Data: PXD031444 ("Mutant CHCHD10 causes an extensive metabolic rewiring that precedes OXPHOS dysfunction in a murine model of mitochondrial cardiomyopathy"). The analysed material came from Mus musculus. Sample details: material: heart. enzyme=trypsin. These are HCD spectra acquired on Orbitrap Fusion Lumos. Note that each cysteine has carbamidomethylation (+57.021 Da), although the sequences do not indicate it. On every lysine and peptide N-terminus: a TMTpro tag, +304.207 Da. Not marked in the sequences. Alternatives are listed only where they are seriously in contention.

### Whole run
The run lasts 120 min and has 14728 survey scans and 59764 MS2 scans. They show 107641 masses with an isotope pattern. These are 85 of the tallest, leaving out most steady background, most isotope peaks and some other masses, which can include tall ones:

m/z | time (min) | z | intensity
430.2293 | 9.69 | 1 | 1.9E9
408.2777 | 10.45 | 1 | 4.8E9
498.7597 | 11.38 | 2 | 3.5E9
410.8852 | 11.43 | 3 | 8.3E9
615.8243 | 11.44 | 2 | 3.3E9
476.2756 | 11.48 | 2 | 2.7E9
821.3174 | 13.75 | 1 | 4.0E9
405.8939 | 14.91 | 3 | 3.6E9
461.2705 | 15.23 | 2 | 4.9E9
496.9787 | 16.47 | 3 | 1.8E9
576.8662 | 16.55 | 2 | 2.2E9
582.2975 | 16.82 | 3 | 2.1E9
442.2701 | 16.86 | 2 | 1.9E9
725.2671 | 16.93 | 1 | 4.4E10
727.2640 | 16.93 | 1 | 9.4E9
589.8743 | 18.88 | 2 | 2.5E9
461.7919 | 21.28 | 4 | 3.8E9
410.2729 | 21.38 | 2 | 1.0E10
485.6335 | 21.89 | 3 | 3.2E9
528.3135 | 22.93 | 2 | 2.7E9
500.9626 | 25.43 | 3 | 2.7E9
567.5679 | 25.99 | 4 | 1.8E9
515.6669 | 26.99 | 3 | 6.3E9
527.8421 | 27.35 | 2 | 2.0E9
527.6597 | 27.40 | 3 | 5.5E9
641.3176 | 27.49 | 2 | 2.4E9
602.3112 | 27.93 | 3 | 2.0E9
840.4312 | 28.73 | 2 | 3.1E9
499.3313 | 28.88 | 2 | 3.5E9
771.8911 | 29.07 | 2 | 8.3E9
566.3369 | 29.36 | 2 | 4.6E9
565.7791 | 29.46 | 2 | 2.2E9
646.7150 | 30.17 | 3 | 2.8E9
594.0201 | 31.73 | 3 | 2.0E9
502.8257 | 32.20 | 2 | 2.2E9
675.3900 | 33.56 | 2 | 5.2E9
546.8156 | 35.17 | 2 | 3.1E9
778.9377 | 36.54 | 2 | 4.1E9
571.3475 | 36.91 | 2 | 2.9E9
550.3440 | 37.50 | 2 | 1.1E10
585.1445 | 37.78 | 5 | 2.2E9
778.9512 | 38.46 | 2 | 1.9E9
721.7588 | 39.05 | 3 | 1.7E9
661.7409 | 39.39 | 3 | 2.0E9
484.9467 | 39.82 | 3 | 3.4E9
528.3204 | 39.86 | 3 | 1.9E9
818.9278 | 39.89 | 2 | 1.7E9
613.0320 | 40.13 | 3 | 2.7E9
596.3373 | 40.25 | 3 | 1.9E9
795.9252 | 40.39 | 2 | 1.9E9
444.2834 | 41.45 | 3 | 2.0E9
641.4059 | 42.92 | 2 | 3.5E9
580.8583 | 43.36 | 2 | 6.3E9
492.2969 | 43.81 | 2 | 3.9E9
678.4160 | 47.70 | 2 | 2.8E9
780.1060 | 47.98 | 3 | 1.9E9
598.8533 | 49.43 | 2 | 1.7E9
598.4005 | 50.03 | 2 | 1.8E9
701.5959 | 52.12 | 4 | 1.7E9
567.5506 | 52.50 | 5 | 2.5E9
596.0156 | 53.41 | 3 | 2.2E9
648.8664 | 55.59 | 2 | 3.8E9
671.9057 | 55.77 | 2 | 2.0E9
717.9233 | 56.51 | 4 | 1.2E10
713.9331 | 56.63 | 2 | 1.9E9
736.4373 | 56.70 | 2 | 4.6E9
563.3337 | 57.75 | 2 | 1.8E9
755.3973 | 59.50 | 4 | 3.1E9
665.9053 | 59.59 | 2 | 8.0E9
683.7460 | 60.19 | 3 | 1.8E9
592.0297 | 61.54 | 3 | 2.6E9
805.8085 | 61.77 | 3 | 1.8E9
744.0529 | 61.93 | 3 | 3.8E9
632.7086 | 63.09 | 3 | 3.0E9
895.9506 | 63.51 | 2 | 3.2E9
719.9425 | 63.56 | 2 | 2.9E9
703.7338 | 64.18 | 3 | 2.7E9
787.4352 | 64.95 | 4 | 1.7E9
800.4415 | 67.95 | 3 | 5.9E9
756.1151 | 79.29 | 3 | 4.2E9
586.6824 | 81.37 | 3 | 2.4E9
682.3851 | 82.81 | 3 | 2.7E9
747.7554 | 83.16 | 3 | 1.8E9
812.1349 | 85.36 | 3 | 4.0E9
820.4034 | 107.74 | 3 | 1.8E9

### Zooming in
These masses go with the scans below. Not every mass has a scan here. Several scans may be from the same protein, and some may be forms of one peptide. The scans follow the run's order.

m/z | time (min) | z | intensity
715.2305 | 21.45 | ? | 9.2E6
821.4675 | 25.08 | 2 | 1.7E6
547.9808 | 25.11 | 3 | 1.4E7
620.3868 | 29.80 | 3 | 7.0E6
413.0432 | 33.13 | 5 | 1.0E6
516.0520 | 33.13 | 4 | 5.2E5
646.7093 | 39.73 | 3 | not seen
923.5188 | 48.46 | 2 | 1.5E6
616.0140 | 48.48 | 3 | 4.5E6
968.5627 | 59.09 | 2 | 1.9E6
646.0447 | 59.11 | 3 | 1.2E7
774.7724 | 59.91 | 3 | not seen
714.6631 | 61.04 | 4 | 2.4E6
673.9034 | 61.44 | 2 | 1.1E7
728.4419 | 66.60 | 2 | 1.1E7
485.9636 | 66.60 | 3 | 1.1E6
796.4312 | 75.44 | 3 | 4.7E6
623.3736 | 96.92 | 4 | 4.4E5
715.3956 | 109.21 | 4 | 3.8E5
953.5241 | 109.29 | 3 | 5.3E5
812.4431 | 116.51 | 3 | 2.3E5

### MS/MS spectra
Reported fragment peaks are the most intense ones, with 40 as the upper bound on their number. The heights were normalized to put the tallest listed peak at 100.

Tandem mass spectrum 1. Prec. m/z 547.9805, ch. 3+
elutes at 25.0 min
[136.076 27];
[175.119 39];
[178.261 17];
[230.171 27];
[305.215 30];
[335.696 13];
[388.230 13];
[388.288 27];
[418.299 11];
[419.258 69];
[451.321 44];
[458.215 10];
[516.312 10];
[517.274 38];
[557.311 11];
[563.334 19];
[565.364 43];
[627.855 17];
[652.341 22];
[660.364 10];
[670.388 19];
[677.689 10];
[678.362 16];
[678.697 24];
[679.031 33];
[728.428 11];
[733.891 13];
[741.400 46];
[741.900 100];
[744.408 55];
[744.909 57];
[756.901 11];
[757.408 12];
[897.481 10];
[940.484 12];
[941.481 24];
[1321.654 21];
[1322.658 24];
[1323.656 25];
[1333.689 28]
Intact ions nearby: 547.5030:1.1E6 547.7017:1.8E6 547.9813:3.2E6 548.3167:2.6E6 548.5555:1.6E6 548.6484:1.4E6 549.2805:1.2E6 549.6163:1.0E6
Interpreted peaks: {"y1": 175.119, "y3": 388.230, "y4": 517.274, "b1": 418.299, "b4^2": 563.334, "b5^2": 627.855, "whole tag": 305.215}
Hits:
1. ICKDEVNR (very likely)

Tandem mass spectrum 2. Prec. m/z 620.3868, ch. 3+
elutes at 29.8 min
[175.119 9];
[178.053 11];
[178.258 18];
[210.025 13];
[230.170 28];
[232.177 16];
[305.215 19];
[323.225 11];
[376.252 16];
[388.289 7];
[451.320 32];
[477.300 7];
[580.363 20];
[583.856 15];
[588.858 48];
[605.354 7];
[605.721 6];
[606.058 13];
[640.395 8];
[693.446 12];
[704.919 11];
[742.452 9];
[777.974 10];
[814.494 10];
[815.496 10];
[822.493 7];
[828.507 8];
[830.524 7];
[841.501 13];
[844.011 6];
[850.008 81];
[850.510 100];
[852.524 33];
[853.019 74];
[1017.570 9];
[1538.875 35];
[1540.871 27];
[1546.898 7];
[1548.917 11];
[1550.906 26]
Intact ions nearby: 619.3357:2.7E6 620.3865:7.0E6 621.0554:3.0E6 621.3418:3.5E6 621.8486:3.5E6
Interpreted peaks: {"y1": 451.320, "y2": 580.363, "y3": 693.446, "y4": 822.493, "y7^2": 742.452, "b1": 376.252, "b2": 477.300, "b3": 605.354, "b5^2": 583.856, "b6^2": 640.395, "b7^2": 704.919, "whole tag": 305.215}
Hits:
1. ATQKEIEK (near certain)

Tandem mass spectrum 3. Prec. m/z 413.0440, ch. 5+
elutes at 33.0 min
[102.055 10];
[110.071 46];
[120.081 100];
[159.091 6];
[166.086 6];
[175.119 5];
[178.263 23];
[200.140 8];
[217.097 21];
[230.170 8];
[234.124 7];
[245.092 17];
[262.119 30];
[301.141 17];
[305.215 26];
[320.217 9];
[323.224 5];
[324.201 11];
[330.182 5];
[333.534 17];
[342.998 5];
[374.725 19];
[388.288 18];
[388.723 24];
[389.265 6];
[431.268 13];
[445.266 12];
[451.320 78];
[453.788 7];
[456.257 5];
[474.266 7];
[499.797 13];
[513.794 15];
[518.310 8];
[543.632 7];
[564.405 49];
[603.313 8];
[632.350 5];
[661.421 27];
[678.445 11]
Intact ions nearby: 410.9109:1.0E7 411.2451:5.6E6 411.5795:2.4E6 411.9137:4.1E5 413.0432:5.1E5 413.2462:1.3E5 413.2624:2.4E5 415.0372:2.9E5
Interpreted peaks: {"y1": 451.320, "y4^2": 389.265, "y5^2": 453.788, "y6^2": 518.310, "b2^2": 324.201, "b3^2": 388.723, "b4^2": 445.266, "b5^2": 513.794, "internal EAVR": 456.257, "E immonium": 102.055, "H immonium": 110.071, "W immonium": 159.091, "whole tag": 305.215}
Hits:
1. WRELHEEAVRK (near certain)

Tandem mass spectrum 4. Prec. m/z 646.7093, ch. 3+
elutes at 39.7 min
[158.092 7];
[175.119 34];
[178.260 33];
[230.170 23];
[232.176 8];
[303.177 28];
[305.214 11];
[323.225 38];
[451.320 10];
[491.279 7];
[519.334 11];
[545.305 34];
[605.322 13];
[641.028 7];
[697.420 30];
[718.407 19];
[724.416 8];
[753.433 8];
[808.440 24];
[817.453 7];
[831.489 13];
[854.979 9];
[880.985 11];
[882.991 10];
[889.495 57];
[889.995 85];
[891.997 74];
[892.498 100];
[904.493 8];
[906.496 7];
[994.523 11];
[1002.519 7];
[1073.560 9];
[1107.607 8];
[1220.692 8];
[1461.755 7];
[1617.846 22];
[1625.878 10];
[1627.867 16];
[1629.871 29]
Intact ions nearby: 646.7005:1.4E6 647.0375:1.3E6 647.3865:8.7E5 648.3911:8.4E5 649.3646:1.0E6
Interpreted peaks: {"y1": 175.119, "y2": 303.177, "y4": 545.305, "y8": 1002.519, "y9": 1073.560, "y10^2": 753.433, "b4^2": 519.334, "b7^2": 697.420, "y1-17": 158.092, "whole tag": 305.214}
Hits:
1. QKATLQDLEQR (very likely)

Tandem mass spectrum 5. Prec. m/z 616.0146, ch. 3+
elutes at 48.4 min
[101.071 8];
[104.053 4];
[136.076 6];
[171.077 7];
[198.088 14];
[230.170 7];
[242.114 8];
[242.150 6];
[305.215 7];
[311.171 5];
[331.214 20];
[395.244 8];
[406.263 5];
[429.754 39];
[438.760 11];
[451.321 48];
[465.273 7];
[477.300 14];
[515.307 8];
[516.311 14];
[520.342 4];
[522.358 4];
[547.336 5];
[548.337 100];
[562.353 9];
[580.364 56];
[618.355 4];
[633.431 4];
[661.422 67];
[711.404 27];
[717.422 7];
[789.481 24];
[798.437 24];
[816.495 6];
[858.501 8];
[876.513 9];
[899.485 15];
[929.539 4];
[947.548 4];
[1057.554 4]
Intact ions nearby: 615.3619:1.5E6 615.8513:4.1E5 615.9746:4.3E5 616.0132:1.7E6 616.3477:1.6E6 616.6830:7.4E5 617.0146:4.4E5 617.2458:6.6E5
Interpreted peaks: {"y1": 451.321, "y2": 580.364, "y3": 711.404, "y4": 798.437, "y5": 899.485, "y7": 1057.554, "b1": 406.263, "b2": 477.300, "b3": 548.337, "b4": 661.422, "b5": 789.481, "b6": 876.513, "b7": 947.548, "y2-18": 562.353, "b6-18": 858.501, "b7-18": 929.539, "a3": 520.342, "a4": 633.431, "internal LQ": 242.150, "Q immonium": 101.071, "M immonium": 104.053, "whole tag": 305.215}
Hits:
1. TAALQSATSMEK (near certain)

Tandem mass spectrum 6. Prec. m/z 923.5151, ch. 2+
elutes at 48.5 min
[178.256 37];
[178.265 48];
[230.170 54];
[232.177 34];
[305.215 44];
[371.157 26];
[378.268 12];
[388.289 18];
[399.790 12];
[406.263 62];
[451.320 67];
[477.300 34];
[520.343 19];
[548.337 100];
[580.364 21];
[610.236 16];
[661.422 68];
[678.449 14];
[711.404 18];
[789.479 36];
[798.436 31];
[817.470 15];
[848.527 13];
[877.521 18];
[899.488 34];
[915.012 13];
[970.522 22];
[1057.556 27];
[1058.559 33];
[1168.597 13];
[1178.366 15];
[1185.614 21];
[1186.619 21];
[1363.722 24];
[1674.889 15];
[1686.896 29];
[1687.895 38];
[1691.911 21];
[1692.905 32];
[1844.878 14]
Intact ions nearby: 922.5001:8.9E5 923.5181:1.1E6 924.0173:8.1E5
Same neutral mass as scan 5, in a different charge state and at about the same time. Shared peaks include scan 5's b4, b5, y1, y2, y3, y4, y5 and y7.
Interpreted peaks: {"y1": 451.320, "y2": 580.364, "y3": 711.404, "y4": 798.436, "y5": 899.488, "y6": 970.522, "y7": 1057.556, "y8": 1185.614, "b1": 406.263, "b2": 477.300, "b3": 548.337, "b4": 661.422, "b5": 789.479, "y8-17": 1168.597, "a1": 378.268, "a3": 520.343, "precursor-17^2": 915.012, "whole tag": 305.215, "y7 M+1": 1058.559, "y8 M+1": 1186.619}
Hits:
1. TAALQSATSMEK (near certain)

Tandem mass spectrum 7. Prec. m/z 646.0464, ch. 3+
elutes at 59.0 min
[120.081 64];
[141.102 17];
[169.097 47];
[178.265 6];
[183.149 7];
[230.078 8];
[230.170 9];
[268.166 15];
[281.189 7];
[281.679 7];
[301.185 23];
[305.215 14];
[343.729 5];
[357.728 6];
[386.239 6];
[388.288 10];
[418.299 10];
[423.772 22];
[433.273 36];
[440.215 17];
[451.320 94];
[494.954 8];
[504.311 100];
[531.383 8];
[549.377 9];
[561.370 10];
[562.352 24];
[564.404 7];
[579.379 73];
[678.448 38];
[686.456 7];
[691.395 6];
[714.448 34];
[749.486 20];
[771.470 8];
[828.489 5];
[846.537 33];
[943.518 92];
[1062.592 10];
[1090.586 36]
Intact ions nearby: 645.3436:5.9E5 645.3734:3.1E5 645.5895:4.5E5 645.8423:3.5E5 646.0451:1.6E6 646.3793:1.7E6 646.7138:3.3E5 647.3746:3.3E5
Interpreted peaks: {"y1": 451.320, "y2": 579.379, "y3": 678.448, "y4": 749.486, "y5": 846.537, "y5^2": 423.772, "b1": 433.273, "b2": 504.311, "b4": 714.448, "b5": 771.470, "b6": 828.489, "b7": 943.518, "b8": 1090.586, "y2-18": 561.370, "y2-17": 562.352, "y2-17^2": 281.679, "a4": 686.456, "a8": 1062.592, "internal AP-28": 141.102, "internal AP": 169.097, "internal GGD": 230.078, "internal PIG": 268.166, "internal PIGGD": 440.215, "F immonium": 120.081, "whole tag": 305.215}
Hits:
1. QAPIGGDFPAVQK (near certain)

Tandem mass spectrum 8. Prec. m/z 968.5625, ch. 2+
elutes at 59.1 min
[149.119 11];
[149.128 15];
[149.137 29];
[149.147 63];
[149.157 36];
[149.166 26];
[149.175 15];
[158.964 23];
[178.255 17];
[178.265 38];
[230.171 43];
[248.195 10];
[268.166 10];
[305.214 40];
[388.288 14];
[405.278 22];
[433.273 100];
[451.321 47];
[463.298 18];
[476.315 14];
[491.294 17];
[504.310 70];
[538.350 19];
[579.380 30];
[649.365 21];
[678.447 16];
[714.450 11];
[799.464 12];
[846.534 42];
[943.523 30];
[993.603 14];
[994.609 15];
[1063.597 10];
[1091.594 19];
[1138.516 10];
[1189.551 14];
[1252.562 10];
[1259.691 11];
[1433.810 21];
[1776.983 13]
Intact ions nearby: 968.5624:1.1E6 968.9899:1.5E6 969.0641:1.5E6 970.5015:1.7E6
Same neutral mass as scan 7, at another charge and at about the same time. Shared peaks include scan 7's b1, b2, b4, b7, y1, y2, y3 and y5.
Interpreted peaks: {"y1": 451.321, "y2": 579.380, "y3": 678.447, "y5": 846.534, "y6": 993.603, "b1": 433.273, "b2": 504.310, "b4": 714.450, "b7": 943.523, "y7-17": 1091.594, "a1": 405.278, "a2": 476.315, "internal PIG": 268.166, "whole tag": 305.214, "y6 M+1": 994.609}
Hits:
1. QAPIGGDFPAVQK (near certain)

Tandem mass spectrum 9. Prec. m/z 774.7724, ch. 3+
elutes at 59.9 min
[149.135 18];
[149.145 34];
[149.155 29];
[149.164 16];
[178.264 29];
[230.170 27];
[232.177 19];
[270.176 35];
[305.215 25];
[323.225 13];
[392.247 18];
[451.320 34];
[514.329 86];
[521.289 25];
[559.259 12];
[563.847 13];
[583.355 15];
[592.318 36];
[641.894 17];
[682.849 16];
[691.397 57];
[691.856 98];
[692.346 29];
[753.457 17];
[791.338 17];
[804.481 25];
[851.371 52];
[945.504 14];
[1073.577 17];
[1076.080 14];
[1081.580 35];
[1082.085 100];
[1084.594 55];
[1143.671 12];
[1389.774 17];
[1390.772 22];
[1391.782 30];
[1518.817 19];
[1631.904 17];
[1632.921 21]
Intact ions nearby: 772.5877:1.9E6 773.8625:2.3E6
Interpreted peaks: {"y1": 451.320, "y9": 1390.772, "y10": 1518.817, "y11": 1631.904, "b1": 392.247, "b2": 521.289, "b3": 592.318, "b4": 691.397, "b5": 804.481, "y3-17": 753.457, "whole tag": 305.215, "y9 M+1": 1391.782, "y11 M+1": 1632.921}
Hits:
1. SEAVLQSSEFAVYRK (near certain)

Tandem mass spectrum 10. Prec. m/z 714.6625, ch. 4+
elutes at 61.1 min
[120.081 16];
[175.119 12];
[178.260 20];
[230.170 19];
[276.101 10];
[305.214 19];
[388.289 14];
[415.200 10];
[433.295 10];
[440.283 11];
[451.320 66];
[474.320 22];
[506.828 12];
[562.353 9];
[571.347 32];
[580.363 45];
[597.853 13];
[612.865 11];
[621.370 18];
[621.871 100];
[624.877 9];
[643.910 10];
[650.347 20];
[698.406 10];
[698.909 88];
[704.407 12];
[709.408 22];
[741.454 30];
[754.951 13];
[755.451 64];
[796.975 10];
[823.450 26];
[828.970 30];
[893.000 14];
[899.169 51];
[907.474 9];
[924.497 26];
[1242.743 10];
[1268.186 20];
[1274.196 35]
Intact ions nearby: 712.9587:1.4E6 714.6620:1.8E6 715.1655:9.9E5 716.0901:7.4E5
Interpreted peaks: {"y1": 175.119, "y5^2": 474.320, "y7^2": 624.877, "b2^2": 433.295, "b5^2": 597.853, "b7^2": 704.407, "whole tag": 305.214}
Hits:
1. KQAEEVNAEWDKLNLR (very likely)

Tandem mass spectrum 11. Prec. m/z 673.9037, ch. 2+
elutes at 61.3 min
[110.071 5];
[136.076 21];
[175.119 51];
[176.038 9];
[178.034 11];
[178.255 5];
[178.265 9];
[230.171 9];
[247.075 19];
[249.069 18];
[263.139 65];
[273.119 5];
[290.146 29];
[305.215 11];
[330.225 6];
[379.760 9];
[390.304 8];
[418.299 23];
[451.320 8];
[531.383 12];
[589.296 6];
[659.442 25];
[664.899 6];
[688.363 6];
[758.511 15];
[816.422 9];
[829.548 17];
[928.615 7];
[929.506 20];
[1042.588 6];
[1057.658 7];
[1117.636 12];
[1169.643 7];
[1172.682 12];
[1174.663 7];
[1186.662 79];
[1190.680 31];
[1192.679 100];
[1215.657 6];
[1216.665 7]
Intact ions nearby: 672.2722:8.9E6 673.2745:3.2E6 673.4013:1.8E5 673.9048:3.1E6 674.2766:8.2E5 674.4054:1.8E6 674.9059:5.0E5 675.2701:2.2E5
Interpreted peaks: {"y1": 175.119, "y2": 290.146, "y5": 589.296, "y6": 688.363, "y7": 816.422, "y8": 929.506, "b1": 418.299, "b2": 531.383, "b3": 659.442, "b4": 758.511, "b5": 829.548, "b6": 928.615, "b7": 1057.658, "b8": 1172.682, "y2-17": 273.119, "a1": 390.304, "precursor-18^2": 664.899, "whole tag": 305.215}
Hits:
1. LLQVAVEDR (near certain)

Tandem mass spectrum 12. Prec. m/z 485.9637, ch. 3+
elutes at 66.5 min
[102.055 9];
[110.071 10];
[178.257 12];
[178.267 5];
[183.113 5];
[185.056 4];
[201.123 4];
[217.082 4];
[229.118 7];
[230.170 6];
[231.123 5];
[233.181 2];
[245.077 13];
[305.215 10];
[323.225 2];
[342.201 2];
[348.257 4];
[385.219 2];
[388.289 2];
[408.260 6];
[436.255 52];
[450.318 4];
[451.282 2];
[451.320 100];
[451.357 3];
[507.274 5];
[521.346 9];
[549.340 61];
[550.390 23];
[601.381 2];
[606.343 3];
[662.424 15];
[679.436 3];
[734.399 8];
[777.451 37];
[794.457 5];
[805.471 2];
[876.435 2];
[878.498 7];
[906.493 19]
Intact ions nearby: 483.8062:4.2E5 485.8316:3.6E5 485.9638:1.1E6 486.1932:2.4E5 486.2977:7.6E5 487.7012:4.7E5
Interpreted peaks: {"y1": 451.320, "y2": 550.390, "y3": 679.436, "y4": 794.457, "b1": 436.255, "b2": 549.340, "b3": 662.424, "b4": 777.451, "b5": 906.493, "a1": 408.260, "a2": 521.346, "a5": 878.498, "internal LD-28": 201.123, "internal DE-28": 217.082, "internal LD": 229.118, "internal DE": 245.077, "internal ILD": 342.201, "E immonium": 102.055, "whole tag": 305.215}
Hits:
1. MILDEVK (near certain)

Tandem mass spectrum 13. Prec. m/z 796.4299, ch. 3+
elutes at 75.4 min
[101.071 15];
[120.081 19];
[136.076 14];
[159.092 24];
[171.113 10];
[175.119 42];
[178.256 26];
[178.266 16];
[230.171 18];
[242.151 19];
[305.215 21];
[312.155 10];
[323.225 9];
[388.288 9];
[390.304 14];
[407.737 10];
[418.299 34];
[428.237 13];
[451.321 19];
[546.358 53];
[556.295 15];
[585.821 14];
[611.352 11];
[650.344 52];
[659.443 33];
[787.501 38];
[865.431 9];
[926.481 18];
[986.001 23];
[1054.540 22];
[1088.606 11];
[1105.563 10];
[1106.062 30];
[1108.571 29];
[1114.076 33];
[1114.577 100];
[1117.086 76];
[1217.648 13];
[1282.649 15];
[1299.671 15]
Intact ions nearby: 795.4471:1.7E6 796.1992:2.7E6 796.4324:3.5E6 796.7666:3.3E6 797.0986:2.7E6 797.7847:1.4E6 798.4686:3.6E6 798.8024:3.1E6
Interpreted peaks: {"y1": 175.119, "y6^2": 407.737, "y9^2": 585.821, "y10": 1299.671, "y10^2": 650.344, "b1": 418.299, "b2": 546.358, "b3": 659.443, "b4": 787.501, "b6": 1088.606, "b7": 1217.648, "y3-17": 428.237, "y4-17": 556.295, "y7-17": 926.481, "y8-17": 1054.540, "y10-17": 1282.649, "a1": 390.304, "internal QI": 242.151, "Q immonium": 101.071, "W immonium": 159.092, "whole tag": 305.215}
Hits:
1. IQIQWDEVQEQLQNRR (near certain)

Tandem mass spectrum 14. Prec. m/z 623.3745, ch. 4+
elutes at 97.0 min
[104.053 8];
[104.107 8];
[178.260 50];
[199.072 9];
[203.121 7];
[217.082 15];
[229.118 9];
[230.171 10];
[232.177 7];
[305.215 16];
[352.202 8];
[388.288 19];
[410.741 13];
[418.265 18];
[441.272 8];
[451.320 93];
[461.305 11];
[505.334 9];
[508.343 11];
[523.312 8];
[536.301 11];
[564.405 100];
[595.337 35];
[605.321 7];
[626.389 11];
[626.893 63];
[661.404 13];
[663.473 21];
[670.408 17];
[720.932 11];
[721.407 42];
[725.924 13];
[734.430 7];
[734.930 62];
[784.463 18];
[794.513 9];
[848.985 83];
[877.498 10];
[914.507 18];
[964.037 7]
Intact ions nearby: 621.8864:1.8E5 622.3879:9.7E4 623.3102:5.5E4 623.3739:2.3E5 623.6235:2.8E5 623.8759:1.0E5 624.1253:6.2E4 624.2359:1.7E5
Interpreted peaks: {"y1": 451.320, "y2": 564.405, "y3": 663.473, "y4": 794.513, "b2": 505.334, "b4": 721.407, "b6^2": 626.893, "b7^2": 670.408, "b8^2": 734.930, "b9^2": 784.463, "b10^2": 848.985, "b11^2": 914.507, "b12^2": 964.037, "b7-18^2": 661.404, "b8-18^2": 725.924, "internal SE-18": 199.072, "internal SE": 217.082, "internal EV": 229.118, "M immonium": 104.053, "whole tag": 305.215}
Hits:
1. SLSEVKSEVEMVIK (near certain)

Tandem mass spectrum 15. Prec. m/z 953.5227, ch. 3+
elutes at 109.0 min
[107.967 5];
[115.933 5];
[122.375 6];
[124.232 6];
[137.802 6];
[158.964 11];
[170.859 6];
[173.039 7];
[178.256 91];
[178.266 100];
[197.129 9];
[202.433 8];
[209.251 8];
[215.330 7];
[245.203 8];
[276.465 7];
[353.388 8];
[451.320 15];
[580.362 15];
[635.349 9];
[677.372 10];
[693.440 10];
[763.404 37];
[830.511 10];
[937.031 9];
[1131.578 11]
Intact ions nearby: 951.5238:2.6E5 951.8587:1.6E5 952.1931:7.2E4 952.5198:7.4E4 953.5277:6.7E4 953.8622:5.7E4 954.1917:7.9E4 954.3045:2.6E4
Interpreted peaks: {"y1": 451.320, "y2": 580.362, "y3": 693.440, "y4": 830.511, "b3": 635.349, "b4": 763.404, "b8": 1131.578}
Hits:
1. GSWQPVGDLLIDSLQDHLEK (very likely)

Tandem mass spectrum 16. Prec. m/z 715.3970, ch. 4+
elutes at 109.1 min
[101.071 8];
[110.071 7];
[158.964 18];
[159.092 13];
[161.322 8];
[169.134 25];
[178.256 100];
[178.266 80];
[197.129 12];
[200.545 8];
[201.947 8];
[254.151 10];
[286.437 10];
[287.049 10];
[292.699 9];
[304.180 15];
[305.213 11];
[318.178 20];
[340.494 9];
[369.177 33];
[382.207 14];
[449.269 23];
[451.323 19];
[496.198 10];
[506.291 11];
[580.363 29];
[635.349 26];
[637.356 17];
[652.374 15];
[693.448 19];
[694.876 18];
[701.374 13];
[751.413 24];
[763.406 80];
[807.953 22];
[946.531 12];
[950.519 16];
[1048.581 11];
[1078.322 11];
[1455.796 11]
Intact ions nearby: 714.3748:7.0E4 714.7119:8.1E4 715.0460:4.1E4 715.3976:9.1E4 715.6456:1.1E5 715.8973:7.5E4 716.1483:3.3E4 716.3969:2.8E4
Same neutral mass as scan 15, in a different charge state and at about the same time. Recurring here: that scan's b3, b4, y1, y2 and y3.
Interpreted peaks: {"y1": 451.323, "y2": 580.363, "y3": 693.448, "y8^2": 637.356, "y9^2": 694.876, "y10^2": 751.413, "y11^2": 807.953, "y14^2": 950.519, "y16^2": 1048.581, "b2": 449.269, "b3": 635.349, "b4": 763.406, "internal PVG": 254.151, "internal PVGD": 369.177, "internal QPVG": 382.207, "Q immonium": 101.071, "H immonium": 110.071, "W immonium": 159.092, "whole tag": 305.213}
Hits:
1. GSWQPVGDLLIDSLQDHLEK (near certain)

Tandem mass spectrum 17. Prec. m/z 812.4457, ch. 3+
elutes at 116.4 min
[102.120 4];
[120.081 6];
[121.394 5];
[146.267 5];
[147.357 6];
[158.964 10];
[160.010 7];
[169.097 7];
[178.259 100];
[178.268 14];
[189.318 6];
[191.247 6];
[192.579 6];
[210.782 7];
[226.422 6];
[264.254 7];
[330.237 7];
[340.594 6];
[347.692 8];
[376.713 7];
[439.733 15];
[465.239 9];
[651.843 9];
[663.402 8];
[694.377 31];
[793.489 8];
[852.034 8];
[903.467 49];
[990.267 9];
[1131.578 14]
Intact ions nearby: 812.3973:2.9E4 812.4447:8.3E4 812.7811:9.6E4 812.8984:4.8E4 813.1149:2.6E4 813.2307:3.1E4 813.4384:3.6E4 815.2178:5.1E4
Interpreted peaks: {"y8": 903.467, "y10": 1131.578, "b3": 694.377, "F immonium": 120.081}
Hits:
1. LEM(ox)PSSLLLEVPALADFNR (toss-up)

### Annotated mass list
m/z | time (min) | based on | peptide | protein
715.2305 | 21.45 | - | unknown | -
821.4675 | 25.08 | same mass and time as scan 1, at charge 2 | ICKDEVNR | Dmd
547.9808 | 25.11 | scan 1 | ICKDEVNR | Dmd
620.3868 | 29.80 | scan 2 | ATQKEIEK | Dmd
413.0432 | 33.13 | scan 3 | WRELHEEAVRK | Dmd
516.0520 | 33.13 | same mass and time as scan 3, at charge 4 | WRELHEEAVRK | Dmd
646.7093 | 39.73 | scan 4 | QKATLQDLEQR | Dmd
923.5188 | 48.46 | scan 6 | TAALQSATSMEK | Dmd
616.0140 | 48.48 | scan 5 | TAALQSATSMEK | Dmd
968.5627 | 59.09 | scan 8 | QAPIGGDFPAVQK | Dmd
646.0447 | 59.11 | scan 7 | QAPIGGDFPAVQK | Dmd
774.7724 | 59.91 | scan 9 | SEAVLQSSEFAVYRK | Dmd
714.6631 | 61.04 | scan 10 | KQAEEVNAEWDKLNLR | Dmd
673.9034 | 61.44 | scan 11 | LLQVAVEDR | Dmd
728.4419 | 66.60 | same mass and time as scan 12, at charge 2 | MILDEVK | Dmd
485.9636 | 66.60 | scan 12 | MILDEVK | Dmd
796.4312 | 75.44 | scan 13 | IQIQWDEVQEQLQNRR | Dmd
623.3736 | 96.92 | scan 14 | SLSEVKSEVEMVIK | Dmd
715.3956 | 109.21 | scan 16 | GSWQPVGDLLIDSLQDHLEK | Dmd
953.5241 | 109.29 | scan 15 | GSWQPVGDLLIDSLQDHLEK | Dmd
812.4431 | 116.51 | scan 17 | LEM(ox)PSSLLLEVPALADFNR (uncertain) | Dmd, if the peptide is right

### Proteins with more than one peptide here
- Scans 1, 2, 3, 4, 5, 6, 7, 8, 9, 10, 11, 12, 13, 14, 15 and 16: 13 peptides of Dystrophin (Dmd, P11531). These scans cover residues 740-754, 874-881, 1353-1363, 1478-1484, 1513-1526, 1618-1625, 2062-2073, 2506-2516, 2550-2565, 2824-2836, 2899-2914, 2951-2970 and 3019-3027 of its 3678 residues. Scan 17 may belong here too.